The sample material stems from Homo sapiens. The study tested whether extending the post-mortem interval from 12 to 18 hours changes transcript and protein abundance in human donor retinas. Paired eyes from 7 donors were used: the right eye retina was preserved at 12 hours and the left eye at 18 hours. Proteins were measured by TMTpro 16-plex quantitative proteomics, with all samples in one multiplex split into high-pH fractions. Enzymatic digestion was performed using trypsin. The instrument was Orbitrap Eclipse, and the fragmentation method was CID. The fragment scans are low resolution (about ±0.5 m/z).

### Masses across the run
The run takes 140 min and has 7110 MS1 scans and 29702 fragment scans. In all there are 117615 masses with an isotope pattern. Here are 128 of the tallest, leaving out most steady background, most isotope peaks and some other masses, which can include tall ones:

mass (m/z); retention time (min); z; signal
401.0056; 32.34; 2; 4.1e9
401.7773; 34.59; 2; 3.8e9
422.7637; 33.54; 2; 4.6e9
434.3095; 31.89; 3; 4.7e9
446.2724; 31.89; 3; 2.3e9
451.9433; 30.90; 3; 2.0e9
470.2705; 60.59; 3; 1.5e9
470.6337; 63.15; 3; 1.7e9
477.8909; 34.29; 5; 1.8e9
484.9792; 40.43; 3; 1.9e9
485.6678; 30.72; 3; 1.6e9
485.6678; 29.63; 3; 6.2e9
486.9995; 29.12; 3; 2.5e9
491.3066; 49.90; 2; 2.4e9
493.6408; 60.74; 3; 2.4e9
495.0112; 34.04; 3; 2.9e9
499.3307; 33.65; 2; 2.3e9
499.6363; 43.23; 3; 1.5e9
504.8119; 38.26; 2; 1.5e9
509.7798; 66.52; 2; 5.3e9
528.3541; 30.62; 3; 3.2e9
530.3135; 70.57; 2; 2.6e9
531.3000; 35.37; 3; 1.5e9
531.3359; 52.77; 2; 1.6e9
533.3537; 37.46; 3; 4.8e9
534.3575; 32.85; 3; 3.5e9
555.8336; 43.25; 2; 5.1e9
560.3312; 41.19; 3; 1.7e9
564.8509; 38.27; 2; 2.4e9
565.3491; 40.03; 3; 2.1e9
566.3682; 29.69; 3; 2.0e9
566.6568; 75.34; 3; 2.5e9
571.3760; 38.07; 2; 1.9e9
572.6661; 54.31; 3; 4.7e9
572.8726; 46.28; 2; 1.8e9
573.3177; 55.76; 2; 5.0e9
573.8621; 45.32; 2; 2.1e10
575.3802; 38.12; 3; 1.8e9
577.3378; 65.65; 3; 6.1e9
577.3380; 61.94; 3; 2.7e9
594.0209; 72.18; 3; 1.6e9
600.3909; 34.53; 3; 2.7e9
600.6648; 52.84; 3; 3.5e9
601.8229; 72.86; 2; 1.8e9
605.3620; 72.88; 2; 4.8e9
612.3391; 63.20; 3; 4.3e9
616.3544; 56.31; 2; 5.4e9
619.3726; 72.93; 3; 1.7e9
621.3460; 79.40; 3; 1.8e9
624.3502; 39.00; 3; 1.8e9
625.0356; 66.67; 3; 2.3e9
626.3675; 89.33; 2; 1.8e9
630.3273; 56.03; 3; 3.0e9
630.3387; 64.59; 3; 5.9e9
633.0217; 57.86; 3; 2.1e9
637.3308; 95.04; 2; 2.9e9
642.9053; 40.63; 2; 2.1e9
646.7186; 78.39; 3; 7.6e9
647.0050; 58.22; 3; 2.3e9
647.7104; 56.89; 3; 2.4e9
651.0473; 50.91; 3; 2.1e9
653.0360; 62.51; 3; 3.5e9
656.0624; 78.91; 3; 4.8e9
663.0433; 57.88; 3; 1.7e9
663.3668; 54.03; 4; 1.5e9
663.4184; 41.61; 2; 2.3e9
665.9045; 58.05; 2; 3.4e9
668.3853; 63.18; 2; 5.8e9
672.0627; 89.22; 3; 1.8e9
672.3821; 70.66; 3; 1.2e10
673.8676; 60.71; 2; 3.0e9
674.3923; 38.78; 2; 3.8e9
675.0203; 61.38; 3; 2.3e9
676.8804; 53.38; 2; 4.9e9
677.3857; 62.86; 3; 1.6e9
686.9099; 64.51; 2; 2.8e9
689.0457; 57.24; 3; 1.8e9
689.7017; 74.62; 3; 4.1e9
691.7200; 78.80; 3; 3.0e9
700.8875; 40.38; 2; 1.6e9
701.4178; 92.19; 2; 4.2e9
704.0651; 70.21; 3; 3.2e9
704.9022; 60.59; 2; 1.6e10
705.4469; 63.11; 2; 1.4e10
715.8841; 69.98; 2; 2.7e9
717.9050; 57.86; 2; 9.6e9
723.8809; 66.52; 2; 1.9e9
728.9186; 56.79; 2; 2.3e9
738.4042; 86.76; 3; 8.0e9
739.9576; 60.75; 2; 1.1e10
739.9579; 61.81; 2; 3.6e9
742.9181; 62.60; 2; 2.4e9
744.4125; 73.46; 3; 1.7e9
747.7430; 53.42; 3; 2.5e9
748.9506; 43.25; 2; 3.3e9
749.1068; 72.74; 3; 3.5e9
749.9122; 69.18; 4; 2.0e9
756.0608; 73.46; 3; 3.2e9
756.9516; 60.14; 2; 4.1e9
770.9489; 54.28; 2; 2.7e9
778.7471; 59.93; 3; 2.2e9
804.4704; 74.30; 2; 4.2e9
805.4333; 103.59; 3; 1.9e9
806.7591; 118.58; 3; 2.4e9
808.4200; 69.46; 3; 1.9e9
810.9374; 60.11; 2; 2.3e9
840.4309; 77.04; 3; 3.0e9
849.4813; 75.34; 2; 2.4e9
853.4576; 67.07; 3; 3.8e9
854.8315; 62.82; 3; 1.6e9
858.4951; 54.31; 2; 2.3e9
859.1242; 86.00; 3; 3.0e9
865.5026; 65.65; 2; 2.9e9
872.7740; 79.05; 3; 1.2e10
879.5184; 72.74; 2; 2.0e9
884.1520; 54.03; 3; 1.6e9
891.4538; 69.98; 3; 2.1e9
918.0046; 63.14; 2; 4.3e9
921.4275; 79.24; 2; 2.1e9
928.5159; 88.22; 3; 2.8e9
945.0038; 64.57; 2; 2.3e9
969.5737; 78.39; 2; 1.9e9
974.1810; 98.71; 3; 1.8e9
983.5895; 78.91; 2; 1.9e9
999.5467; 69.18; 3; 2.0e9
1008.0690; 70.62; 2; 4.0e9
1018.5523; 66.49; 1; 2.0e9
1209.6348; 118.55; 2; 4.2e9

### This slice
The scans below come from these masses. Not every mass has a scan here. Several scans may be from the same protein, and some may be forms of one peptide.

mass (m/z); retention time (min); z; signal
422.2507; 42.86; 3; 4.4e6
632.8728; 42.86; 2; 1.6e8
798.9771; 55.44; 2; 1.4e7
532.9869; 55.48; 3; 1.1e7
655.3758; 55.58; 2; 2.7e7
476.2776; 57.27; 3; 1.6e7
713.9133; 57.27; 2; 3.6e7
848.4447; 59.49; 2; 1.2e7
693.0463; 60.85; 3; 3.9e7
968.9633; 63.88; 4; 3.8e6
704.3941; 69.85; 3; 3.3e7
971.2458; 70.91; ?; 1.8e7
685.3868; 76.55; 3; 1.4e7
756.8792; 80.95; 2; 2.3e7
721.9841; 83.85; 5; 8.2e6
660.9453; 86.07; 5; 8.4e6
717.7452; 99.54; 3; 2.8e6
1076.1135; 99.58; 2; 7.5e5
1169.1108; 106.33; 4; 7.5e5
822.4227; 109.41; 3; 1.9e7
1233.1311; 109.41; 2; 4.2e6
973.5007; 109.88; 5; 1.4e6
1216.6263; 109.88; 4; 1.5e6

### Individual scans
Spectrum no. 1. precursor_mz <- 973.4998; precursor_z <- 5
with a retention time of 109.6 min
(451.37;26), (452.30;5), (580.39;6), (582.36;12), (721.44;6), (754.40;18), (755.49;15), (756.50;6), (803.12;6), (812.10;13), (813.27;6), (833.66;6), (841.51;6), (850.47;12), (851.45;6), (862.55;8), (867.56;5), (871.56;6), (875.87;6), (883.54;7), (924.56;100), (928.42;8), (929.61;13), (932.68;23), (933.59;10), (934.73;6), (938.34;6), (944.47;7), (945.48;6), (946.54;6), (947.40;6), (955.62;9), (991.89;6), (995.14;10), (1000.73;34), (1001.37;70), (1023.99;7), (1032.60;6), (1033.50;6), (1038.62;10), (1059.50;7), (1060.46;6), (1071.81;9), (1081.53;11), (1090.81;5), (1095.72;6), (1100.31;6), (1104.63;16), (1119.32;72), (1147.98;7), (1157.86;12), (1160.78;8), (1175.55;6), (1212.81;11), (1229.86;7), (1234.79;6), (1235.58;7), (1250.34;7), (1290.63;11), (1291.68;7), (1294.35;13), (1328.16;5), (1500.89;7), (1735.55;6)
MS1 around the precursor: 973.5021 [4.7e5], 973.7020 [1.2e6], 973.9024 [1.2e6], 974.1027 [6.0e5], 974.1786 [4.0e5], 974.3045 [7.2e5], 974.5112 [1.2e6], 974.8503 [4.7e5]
What it could be: {"(tmtpro)-LMGDEPDLDPDINK(tmtpro)DFFESNVLQLDPSLLTEN(deam)GMK(tmtpro)": "95%"}
Peak annotations: [(451.37, "y1"), (452.30, "y1 iso1"), (582.36, "y2"), (721.44, "b4"), (754.40, "y4"), (812.10, "y12^2"), (850.47, "b5"), (851.45, "b5 iso1"), (883.54, "y5"), (932.68, "y14^2"), (947.40, "b6"), (1081.53, "b14^2"), (1175.55, "b8"), (1212.81, "b16^2"), (1290.63, "b9"), (1291.68, "b9 iso1"), (1294.35, "y20^2"), (1500.89, "b21^2"), (1735.55, "b25^2")]

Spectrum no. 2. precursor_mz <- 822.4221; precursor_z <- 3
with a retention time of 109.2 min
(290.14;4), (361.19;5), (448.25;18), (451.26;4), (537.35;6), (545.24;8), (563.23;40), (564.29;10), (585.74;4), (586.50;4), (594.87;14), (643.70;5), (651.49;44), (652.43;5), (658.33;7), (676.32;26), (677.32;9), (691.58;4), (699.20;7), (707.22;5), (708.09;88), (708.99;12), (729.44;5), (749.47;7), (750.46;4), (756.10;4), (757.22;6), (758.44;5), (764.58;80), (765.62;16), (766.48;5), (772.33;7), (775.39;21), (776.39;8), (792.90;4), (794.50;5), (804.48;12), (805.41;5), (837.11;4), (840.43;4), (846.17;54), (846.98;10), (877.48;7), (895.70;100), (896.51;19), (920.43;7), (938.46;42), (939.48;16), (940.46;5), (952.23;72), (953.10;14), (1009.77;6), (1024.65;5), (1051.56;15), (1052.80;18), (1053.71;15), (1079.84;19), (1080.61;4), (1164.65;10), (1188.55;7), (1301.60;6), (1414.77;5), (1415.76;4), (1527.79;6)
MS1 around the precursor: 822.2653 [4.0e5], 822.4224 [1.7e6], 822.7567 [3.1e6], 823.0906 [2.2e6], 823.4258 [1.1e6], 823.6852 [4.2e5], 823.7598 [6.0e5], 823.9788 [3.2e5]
What it could be: {"(tmtpro)-NYFENTDILIYVIDSADR": "99%"}
Peak annotations: [(290.14, "y2"), (361.19, "y3"), (448.25, "y4"), (545.24, "y5-H2O"), (563.23, "y5"), (594.87, "b7^2"), (651.49, "b8^2"), (658.33, "y6-H2O"), (676.32, "y6"), (677.32, "y6 iso1"), (708.09, "b9^2"), (729.44, "b3"), (764.58, "b10^2"), (775.39, "y7"), (776.39, "y7 iso1"), (804.48, "y14^2"), (837.11, "b11-H2O^2"), (840.43, "b4-H2O"), (846.17, "b11^2"), (895.70, "b12^2"), (920.43, "y8-H2O"), (938.46, "y8"), (939.48, "y8 iso1"), (952.23, "b13^2"), (1009.77, "b14^2"), (1051.56, "y9"), (1052.80, "b15^2"), (1079.84, "b16-H2O^2"), (1164.65, "y10"), (1188.55, "b7"), (1301.60, "b8"), (1414.77, "b9"), (1415.76, "b9 iso1"), (1527.79, "b10")]

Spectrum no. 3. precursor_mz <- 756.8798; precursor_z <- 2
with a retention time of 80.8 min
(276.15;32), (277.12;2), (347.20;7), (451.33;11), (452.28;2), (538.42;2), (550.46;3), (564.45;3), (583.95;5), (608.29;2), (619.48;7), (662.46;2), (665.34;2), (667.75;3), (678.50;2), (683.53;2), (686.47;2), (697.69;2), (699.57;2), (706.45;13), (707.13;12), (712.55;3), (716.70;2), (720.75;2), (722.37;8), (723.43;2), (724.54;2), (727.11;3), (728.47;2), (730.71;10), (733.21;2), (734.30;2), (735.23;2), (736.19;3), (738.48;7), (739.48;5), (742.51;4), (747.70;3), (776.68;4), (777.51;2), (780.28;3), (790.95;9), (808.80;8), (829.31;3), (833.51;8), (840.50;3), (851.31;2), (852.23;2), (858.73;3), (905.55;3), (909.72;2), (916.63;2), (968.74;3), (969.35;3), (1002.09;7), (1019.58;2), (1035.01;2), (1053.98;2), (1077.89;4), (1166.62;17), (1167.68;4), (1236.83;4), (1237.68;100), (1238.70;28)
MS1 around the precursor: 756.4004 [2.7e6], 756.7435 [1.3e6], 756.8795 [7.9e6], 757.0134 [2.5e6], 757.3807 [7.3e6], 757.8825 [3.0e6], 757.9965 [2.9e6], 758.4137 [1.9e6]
What it could be: {"(tmtpro)-MLLDQGGFAPC(cam)": "99%"}
Peak annotations: [(276.15, "y2"), (347.20, "y3"), (608.29, "y6"), (662.46, "b3"), (777.51, "b4"), (851.31, "y8"), (905.55, "b5"), (1019.58, "b7"), (1166.62, "b8"), (1167.68, "b8 iso1"), (1237.68, "b9"), (1238.70, "b9 iso1")]

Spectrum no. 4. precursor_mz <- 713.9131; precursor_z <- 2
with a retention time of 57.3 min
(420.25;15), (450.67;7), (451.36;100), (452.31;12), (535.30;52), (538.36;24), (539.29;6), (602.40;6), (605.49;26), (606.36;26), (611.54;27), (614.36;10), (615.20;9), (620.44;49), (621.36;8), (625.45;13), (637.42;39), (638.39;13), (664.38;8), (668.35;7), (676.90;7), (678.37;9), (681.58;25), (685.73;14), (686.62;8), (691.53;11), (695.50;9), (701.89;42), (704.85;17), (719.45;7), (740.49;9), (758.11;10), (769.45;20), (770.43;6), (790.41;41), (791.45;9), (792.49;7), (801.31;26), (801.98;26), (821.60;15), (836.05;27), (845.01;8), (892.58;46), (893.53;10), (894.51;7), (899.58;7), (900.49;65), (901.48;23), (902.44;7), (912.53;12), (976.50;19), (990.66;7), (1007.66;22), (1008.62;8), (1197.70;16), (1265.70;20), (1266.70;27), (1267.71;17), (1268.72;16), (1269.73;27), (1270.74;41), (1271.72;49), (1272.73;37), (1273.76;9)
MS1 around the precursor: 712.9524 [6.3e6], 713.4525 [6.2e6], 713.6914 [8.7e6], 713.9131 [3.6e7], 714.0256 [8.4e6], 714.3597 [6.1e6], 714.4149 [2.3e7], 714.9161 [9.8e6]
What it could be: {"(tmtpro)-DDALAWK(tmtpro)": "99%"}
Peak annotations: [(420.25, "b1"), (451.36, "y1"), (452.31, "y1 iso1"), (535.30, "b2"), (606.36, "b3"), (620.44, "y2-NH3"), (621.36, "y2-NH3 iso1"), (637.42, "y2"), (638.39, "y2 iso1"), (704.85, "precursor-H2O^2"), (719.45, "b4"), (790.41, "b5"), (791.45, "b5 iso1"), (821.60, "y4"), (892.58, "y5"), (893.53, "y5 iso1"), (976.50, "b6"), (990.66, "y6-NH3"), (1007.66, "y6"), (1008.62, "y6 iso1")]

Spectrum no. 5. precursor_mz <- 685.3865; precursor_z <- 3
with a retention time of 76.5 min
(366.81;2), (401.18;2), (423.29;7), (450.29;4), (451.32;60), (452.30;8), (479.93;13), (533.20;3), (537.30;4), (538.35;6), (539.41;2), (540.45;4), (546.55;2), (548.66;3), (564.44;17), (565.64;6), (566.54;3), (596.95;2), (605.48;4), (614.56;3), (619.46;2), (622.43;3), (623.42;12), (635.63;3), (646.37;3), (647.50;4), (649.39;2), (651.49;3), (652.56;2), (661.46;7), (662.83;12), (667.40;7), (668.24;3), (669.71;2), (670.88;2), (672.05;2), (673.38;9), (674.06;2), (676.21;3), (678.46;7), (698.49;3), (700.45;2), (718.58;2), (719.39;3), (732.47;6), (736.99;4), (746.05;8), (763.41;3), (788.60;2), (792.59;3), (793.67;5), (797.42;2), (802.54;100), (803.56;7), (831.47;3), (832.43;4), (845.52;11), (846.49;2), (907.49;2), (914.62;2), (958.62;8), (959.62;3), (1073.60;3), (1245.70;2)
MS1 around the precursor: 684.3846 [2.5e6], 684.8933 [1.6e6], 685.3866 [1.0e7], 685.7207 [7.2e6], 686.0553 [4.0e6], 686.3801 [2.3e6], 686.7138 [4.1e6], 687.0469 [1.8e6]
What it could be: {"(tmtpro)-AENLLLDGDMNIK(tmtpro)": "99%"}
Peak annotations: [(451.32, "y1"), (452.30, "y1 iso1"), (479.93, "b6^2"), (537.30, "b7^2"), (564.44, "y2"), (565.64, "y2 iso1"), (605.48, "y8^2"), (619.46, "b3"), (623.42, "b9^2"), (661.46, "y3-NH3"), (678.46, "y3"), (718.58, "y10^2"), (732.47, "b4"), (802.54, "b12^2"), (845.52, "b5"), (846.49, "b5 iso1"), (907.49, "y5-NH3"), (958.62, "b6"), (959.62, "b6 iso1"), (1073.60, "b7"), (1245.70, "b9")]

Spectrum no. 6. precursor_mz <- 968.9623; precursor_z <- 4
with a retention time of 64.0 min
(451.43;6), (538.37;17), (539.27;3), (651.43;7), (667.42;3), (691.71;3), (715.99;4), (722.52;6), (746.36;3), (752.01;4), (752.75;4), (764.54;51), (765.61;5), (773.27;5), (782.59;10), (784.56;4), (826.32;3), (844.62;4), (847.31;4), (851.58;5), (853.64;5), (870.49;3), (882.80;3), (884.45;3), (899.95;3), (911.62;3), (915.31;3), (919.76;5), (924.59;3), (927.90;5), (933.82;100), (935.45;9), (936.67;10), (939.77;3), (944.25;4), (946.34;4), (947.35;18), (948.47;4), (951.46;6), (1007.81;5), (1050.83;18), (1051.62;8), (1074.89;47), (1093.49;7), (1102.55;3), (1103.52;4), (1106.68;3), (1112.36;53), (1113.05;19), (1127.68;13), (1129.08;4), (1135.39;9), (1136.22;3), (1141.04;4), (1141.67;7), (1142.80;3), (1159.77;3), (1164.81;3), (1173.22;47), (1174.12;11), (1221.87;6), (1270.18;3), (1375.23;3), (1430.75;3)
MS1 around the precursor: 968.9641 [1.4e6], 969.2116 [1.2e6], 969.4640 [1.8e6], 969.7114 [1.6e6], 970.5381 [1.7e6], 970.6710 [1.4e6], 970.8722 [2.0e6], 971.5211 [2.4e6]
What it could be: {"(tmtpro)-TLTHEHLAMTFDC(cam)C(cam)YC(cam)PPPPC(cam)QEAISK(tmtpro) as its M+1 isotope": "90%"}
Peak annotations: [(451.43, "y1"), (538.37, "y2"), (539.27, "y2 iso1"), (651.43, "y3"), (722.52, "y4"), (764.54, "y11^2"), (782.59, "b16^3"), (1050.83, "b23^3"), (1074.89, "b24^3"), (1112.36, "b25^3"), (1135.39, "b26-H2O^3 or y16-NH3^2"), (1173.22, "b16^2"), (1270.18, "b18^2"), (1430.75, "y10")]

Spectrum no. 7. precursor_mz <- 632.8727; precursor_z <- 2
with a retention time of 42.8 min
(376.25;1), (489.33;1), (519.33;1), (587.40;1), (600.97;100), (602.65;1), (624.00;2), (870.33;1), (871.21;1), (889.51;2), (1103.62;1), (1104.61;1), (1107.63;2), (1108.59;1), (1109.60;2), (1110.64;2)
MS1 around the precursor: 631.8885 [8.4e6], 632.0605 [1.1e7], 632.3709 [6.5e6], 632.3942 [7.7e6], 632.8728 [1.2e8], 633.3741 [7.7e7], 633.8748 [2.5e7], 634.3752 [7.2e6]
What it could be: {"(tmtpro)-ALGVNAM(ox)LR": "90%"}
Peak annotations: no assignments

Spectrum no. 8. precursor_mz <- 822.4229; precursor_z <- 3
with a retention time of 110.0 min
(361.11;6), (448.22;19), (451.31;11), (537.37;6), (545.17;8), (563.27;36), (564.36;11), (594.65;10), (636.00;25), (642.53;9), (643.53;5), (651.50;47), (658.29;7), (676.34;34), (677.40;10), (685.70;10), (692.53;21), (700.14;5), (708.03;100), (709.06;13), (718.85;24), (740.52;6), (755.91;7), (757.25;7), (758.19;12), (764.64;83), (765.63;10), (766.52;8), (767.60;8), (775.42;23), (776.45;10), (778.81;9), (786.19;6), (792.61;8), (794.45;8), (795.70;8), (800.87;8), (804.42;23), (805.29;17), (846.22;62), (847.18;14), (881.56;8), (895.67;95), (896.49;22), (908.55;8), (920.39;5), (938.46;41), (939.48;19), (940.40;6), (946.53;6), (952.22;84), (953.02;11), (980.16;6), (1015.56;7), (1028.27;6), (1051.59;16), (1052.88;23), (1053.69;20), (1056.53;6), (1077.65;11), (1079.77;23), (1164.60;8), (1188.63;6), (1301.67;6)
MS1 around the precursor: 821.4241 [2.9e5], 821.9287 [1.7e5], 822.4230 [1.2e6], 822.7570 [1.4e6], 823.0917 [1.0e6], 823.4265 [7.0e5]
The same precursor as scan 2. Shared peaks include that scan's y4, y5, y6, y7, y8, y9, y10 and y14^2.
What it could be: {"(tmtpro)-NYFENTDILIYVIDSADR": "99%"}
Peak annotations: [(361.11, "y3"), (448.22, "y4"), (545.17, "y5-H2O"), (563.27, "y5"), (651.50, "b8^2"), (658.29, "y6-H2O"), (676.34, "y6"), (677.40, "y6 iso1"), (708.03, "b9^2"), (764.64, "b10^2"), (775.42, "y7"), (776.45, "y7 iso1"), (804.42, "y14^2"), (846.22, "b11^2"), (895.67, "b12^2"), (920.39, "y8-H2O"), (938.46, "y8"), (939.48, "y8 iso1"), (952.22, "b13^2"), (1051.59, "y9"), (1056.53, "b6-NH3"), (1079.77, "b16-H2O^2"), (1164.60, "y10"), (1188.63, "b7"), (1301.67, "b8")]

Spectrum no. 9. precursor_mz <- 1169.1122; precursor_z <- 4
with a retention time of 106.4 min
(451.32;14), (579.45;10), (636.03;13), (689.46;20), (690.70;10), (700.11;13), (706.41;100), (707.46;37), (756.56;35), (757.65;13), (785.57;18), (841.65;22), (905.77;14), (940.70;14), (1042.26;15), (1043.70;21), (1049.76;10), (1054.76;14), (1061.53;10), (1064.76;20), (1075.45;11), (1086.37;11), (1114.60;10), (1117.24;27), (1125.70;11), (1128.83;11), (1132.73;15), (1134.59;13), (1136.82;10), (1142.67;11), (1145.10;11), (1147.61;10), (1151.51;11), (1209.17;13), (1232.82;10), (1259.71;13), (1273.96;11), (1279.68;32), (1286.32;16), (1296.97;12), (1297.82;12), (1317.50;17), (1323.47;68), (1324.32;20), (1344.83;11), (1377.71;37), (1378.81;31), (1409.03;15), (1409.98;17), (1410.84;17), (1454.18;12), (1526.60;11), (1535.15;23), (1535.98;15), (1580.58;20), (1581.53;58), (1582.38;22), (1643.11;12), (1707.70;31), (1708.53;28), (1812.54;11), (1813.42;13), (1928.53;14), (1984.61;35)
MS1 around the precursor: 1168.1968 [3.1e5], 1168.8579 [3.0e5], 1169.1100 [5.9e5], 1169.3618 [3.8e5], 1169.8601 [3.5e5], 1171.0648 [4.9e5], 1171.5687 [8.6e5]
What it could be: {"(tmtpro)-GHSVVGVEISELGIQEFFTEQNLSYSEEPITEIPGTK(tmtpro) as its M+1 isotope": "80%", "(tmtpro)-GHSVVGVEISELGIQEFFTEQN(deam)LSYSEEPITEIPGTK(tmtpro)": "5%", "something unlisted": "15%"}
Peak annotations for the first candidate: [(451.32, "y1"), (689.46, "y4-NH3"), (700.11, "b11^2"), (706.41, "y4"), (707.46, "y4 iso1"), (756.56, "b12^2"), (841.65, "b14^2 or b6"), (905.77, "b15^2"), (940.70, "b7"), (1043.70, "b17^2"), (1049.76, "y7"), (1117.24, "b18^2"), (1259.71, "y9"), (1409.98, "b23^2"), (1535.15, "b25^2"), (1581.53, "y25^2"), (1643.11, "b27^2"), (1707.70, "b28^2"), (1812.54, "b30^2")]

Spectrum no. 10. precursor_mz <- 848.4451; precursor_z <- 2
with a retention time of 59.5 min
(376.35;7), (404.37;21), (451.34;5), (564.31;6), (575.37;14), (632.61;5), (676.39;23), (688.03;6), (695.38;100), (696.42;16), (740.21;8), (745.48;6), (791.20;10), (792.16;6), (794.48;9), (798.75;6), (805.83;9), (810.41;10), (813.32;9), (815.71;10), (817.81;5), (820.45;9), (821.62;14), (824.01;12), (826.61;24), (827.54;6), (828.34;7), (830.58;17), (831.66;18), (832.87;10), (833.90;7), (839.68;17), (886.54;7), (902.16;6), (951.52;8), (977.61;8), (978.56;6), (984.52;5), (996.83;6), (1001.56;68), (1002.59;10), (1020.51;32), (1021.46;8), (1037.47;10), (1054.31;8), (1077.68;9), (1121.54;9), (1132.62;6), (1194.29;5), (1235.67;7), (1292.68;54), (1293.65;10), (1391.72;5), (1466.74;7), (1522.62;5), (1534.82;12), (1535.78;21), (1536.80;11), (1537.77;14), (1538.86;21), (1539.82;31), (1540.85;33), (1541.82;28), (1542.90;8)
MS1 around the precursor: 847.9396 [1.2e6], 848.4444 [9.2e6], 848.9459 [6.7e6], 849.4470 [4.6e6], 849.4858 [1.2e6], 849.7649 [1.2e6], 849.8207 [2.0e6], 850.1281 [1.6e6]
What it could be: {"(tmtpro)-VGNTPLDMNQFR": "99%"}
Peak annotations: [(376.35, "a1"), (404.37, "b1"), (564.31, "y4"), (575.37, "b3"), (676.39, "b4"), (695.38, "y5"), (696.42, "y5 iso1"), (745.48, "a5"), (810.41, "y6"), (839.68, "precursor-H2O^2"), (886.54, "b6"), (984.52, "b7-NH3"), (1001.56, "b7"), (1002.59, "b7 iso1"), (1020.51, "y8"), (1021.46, "y8 iso1"), (1121.54, "y9"), (1132.62, "b8"), (1235.67, "y10"), (1292.68, "y11"), (1293.65, "y11 iso1")]

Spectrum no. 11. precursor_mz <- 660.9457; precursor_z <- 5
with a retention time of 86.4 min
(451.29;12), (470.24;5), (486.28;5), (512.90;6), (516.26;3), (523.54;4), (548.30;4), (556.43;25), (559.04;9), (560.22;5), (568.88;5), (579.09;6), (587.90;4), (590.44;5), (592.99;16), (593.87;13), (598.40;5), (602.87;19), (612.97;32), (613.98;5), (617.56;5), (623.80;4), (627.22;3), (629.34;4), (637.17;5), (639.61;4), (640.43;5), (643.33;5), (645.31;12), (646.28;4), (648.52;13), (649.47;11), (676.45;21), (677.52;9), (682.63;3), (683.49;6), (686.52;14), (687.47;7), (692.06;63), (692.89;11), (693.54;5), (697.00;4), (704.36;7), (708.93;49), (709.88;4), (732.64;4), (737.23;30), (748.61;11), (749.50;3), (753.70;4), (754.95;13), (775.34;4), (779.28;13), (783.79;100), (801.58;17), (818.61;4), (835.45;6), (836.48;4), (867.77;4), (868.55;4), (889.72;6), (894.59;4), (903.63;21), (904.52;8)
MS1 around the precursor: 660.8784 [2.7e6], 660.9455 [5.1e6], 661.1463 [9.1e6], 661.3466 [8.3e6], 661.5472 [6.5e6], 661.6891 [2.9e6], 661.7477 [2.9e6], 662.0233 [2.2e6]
What it could be: {"VADALTNAVAHVDDMPNALSALSDLHAHK(tmtpro)": "90%"}
Peak annotations: [(451.29, "y1"), (470.24, "b5"), (556.43, "y7^2"), (612.97, "y8^2"), (648.52, "y9^2"), (692.06, "y10^2"), (748.61, "y11^2"), (903.63, "b18^2")]

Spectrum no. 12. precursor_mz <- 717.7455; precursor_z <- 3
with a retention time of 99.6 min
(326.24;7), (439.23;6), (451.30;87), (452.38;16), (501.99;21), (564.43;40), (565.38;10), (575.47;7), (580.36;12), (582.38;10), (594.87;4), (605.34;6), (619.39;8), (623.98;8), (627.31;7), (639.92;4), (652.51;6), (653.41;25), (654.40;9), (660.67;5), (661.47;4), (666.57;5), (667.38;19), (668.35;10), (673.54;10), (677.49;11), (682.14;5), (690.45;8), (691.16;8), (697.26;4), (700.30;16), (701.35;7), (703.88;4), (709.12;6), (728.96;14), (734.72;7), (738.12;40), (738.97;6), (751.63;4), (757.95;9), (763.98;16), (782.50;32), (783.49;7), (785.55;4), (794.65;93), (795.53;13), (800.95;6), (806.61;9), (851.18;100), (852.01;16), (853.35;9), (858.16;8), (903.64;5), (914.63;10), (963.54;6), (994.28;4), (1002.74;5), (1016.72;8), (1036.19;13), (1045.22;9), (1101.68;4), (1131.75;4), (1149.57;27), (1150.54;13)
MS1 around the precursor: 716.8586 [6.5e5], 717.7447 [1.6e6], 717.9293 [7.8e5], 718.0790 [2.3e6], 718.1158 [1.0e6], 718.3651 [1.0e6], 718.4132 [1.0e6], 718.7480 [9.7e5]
What it could be: {"(tmtpro)-SLDLDDWPVELIK(tmtpro)": "99%"}
Peak annotations: [(451.30, "y1"), (452.38, "y1 iso1"), (501.99, "y6^2"), (564.43, "y2"), (565.38, "y2 iso1"), (575.47, "b7^2"), (594.87, "y7^2"), (623.98, "b8^2"), (652.51, "y8^2"), (673.54, "b9^2"), (677.49, "y3"), (728.96, "b10-H2O^2"), (738.12, "b10^2"), (785.55, "b11-H2O^2"), (794.65, "b11^2"), (806.61, "y4"), (851.18, "b12^2"), (963.54, "b6"), (1002.74, "y6"), (1149.57, "b7"), (1150.54, "b7 iso1")]

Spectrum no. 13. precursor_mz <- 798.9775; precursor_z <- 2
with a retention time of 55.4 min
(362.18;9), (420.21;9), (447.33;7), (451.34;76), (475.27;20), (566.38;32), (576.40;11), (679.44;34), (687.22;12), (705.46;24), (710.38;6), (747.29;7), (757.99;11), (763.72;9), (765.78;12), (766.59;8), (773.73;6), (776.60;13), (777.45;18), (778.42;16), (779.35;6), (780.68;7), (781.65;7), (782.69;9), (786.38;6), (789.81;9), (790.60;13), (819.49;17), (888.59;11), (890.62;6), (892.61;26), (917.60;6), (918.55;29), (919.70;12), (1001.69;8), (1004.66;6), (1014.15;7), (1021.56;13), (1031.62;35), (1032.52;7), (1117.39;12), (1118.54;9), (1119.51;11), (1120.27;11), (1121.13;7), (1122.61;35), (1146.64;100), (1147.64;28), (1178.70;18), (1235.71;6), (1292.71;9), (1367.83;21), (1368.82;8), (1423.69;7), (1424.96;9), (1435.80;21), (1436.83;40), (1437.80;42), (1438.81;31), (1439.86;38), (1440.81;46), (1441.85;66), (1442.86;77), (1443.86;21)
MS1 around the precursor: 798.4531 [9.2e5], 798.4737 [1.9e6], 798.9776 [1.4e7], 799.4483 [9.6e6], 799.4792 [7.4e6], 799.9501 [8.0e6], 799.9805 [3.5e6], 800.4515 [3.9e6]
What it could be: {"(tmtpro)-GITENVLDK(tmtpro)": "99%"}
Peak annotations: [(362.18, "b1"), (447.33, "a2"), (451.34, "y1"), (475.27, "b2"), (566.38, "y2"), (576.40, "b3"), (679.44, "y3"), (705.46, "b4"), (789.81, "precursor-H2O^2"), (819.49, "b5"), (890.62, "a6"), (892.61, "y5"), (918.55, "b6"), (919.70, "b6 iso1"), (1004.66, "y6-NH3"), (1021.56, "y6"), (1031.62, "b7"), (1032.52, "b7 iso1"), (1122.61, "y7"), (1146.64, "b8"), (1147.64, "b8 iso1"), (1235.71, "y8")]

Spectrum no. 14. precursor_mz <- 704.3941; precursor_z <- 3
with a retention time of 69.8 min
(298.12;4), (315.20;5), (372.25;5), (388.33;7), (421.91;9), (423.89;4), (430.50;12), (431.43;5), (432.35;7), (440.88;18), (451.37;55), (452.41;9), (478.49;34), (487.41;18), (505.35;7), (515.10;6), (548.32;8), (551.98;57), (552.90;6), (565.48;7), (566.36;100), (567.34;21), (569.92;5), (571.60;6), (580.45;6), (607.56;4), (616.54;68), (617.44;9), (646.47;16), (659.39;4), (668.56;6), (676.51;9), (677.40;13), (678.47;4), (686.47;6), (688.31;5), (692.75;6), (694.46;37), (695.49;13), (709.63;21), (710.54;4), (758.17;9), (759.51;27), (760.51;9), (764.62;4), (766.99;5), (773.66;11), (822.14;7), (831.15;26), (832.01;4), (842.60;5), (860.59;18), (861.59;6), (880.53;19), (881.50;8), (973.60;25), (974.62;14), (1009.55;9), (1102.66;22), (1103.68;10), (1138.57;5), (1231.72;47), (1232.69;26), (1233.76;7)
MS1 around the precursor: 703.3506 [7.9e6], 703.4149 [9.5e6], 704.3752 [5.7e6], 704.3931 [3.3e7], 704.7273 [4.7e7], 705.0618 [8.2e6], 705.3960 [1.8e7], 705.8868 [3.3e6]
What it could be: {"(tmtpro)-NQVLTLEEWQDK(tmtpro)": "99%"}
Peak annotations: [(440.88, "y4^2"), (451.37, "y1"), (452.41, "y1 iso1"), (478.49, "b6-H2O^2"), (487.41, "b6^2"), (505.35, "y5^2"), (548.32, "y2-H2O"), (551.98, "b7^2"), (566.36, "y2"), (567.34, "y2 iso1"), (569.92, "y6^2"), (607.56, "b8-H2O^2"), (616.54, "b8^2"), (646.47, "b3"), (694.46, "y3"), (695.49, "y3 iso1"), (709.63, "b9^2"), (759.51, "b4"), (760.51, "b4 iso1"), (764.62, "b10-H2O^2"), (773.66, "b10^2"), (822.14, "b11-H2O^2"), (831.15, "b11^2"), (842.60, "b5-H2O"), (860.59, "b5"), (861.59, "b5 iso1"), (880.53, "y4"), (881.50, "y4 iso1"), (973.60, "b6"), (974.62, "b6 iso1"), (1009.55, "y5"), (1102.66, "b7"), (1103.68, "b7 iso1"), (1138.57, "y6"), (1231.72, "b8"), (1232.69, "b8 iso1")]

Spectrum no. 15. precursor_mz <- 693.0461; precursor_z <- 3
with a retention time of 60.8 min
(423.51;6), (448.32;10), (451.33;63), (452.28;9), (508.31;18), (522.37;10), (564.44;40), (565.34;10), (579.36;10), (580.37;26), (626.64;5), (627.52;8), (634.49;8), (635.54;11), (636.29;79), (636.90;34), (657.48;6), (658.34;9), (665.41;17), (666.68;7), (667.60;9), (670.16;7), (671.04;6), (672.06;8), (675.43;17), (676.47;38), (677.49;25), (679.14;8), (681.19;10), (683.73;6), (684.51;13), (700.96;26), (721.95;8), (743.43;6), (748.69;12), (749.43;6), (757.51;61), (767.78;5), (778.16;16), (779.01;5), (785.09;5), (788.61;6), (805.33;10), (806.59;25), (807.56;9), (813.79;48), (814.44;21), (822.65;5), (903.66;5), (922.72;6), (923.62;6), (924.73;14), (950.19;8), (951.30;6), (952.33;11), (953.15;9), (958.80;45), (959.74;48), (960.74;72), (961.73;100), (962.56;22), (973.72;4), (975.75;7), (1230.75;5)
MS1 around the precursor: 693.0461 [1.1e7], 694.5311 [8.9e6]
What it could be: {"(tmtpro)-MRSSENFDELLK(tmtpro)": "99%"}
Peak annotations: [(448.32, "b5^2"), (451.33, "y1"), (452.28, "y1 iso1"), (564.44, "y2"), (565.34, "y2 iso1"), (627.52, "b8-H2O^2"), (636.29, "b8^2"), (700.96, "b9^2"), (743.43, "y10^2"), (749.43, "b4-NH3"), (757.51, "b10^2"), (788.61, "y4-H2O"), (806.59, "y4"), (807.56, "y4 iso1"), (813.79, "b11^2"), (903.66, "y5-H2O")]

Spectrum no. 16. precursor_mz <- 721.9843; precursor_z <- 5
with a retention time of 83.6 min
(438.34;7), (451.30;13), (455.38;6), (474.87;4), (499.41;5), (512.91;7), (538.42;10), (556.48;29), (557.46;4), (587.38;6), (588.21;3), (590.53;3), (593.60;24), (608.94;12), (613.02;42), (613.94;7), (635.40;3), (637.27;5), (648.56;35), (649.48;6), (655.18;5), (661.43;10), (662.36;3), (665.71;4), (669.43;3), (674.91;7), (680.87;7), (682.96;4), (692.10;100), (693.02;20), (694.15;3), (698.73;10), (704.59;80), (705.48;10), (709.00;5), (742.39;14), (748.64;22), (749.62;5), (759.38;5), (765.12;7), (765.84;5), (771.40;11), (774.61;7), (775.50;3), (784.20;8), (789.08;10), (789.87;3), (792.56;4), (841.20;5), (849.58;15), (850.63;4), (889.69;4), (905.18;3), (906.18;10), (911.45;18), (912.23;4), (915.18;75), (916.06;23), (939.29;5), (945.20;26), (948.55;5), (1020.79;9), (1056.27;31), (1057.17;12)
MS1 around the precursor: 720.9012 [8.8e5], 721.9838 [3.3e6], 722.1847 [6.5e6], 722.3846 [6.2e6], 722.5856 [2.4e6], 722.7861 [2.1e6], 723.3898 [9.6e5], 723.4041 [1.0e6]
Compared with scan 11, the neutral mass is about 305.19 Da heavier. Recurring here: that scan's y1, y7^2, y8^2, y9^2, y10^2 and y11^2. Moved by the same mass, divided by the ion's charge: that scan's b18^2 to 1056.27.
What it could be: {"(tmtpro)-VADALTN(deam)AVAHVDDMPNALSALSDLHAHK(tmtpro)": "80%", "something unlisted": "20%"}
Peak annotations: [(451.30, "y1"), (556.48, "y7^2"), (593.60, "y14^3"), (613.02, "y8^2"), (648.56, "y9^2"), (661.43, "b4"), (662.36, "b4 iso1"), (692.10, "y10^2"), (748.64, "y11^2"), (774.61, "b5"), (775.50, "b5 iso1"), (849.58, "b14^2"), (889.69, "y14^2"), (906.18, "b15-H2O^2"), (911.45, "y23^3"), (915.18, "b15^2"), (945.20, "y24^3"), (1020.79, "b17^2"), (1056.27, "b18^2")]

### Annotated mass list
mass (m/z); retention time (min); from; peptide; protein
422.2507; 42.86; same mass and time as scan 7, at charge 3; (tmtpro)-ALGVNAM(ox)LR; CRABP1
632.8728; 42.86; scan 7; (tmtpro)-ALGVNAM(ox)LR; CRABP1
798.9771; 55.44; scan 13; (tmtpro)-GITENVLDK(tmtpro); PTER
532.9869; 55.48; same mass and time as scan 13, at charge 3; (tmtpro)-GITENVLDK(tmtpro); PTER
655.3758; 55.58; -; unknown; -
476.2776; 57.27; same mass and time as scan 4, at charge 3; (tmtpro)-DDALAWK(tmtpro); PLEKHB1
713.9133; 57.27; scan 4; (tmtpro)-DDALAWK(tmtpro); PLEKHB1
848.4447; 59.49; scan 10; (tmtpro)-VGNTPLDMNQFR; CROT
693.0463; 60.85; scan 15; (tmtpro)-MRSSENFDELLK(tmtpro); CRABP1
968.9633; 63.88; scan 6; (tmtpro)-TLTHEHLAMTFDC(cam)C(cam)YC(cam)PPPPC(cam)QEAISK(tmtpro) as its M+1 isotope; PTER
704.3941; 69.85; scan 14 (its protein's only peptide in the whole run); (tmtpro)-NQVLTLEEWQDK(tmtpro); TPMT (rests on one peptide)
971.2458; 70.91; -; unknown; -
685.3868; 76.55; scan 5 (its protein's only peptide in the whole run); (tmtpro)-AENLLLDGDMNIK(tmtpro); MARK1 (rests on one peptide)
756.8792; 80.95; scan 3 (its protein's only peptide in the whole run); (tmtpro)-MLLDQGGFAPC(cam); MPV17 (rests on one peptide)
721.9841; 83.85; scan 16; (tmtpro)-VADALTN(deam)AVAHVDDMPNALSALSDLHAHK(tmtpro) (uncertain); HBA1 (or a close relative), if the peptide is right
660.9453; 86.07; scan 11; VADALTNAVAHVDDMPNALSALSDLHAHK(tmtpro); HBA1 (or a close relative)
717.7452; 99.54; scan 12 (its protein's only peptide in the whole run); (tmtpro)-SLDLDDWPVELIK(tmtpro); AGAP1 (rests on one peptide)
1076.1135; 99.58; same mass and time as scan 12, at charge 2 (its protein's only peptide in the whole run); (tmtpro)-SLDLDDWPVELIK(tmtpro); AGAP1 (rests on one peptide)
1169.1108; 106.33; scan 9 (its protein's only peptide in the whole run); (tmtpro)-GHSVVGVEISELGIQEFFTEQNLSYSEEPITEIPGTK(tmtpro) as its M+1 isotope (uncertain); TPMT (rests on one peptide)
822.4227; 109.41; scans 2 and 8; (tmtpro)-NYFENTDILIYVIDSADR; ARL3
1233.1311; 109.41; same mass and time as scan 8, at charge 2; (tmtpro)-NYFENTDILIYVIDSADR; ARL3
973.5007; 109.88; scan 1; (tmtpro)-LMGDEPDLDPDINK(tmtpro)DFFESNVLQLDPSLLTEN(deam)GMK(tmtpro); USP9X (or a close relative)
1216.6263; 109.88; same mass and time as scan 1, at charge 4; (tmtpro)-LMGDEPDLDPDINK(tmtpro)DFFESNVLQLDPSLLTEN(deam)GMK(tmtpro); USP9X (or a close relative)

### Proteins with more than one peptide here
- Scans 6 and 13: 2 peptides of N-acetyltaurine hydrolase (PTER, Q96BW5). These scans cover residues 23-49 and 328-336 of its 349 residues.
- Scans 7 and 15: 2 peptides of Cellular retinoic acid-binding protein 1 (CRABP1, P29762). These scans cover residues 10-30 of its 137 residues.
- Scans 9 and 14: 2 peptides of Thiopurine S-methyltransferase (TPMT, P51580). These scans cover residues 21-32 and 83-119 of its 245 residues.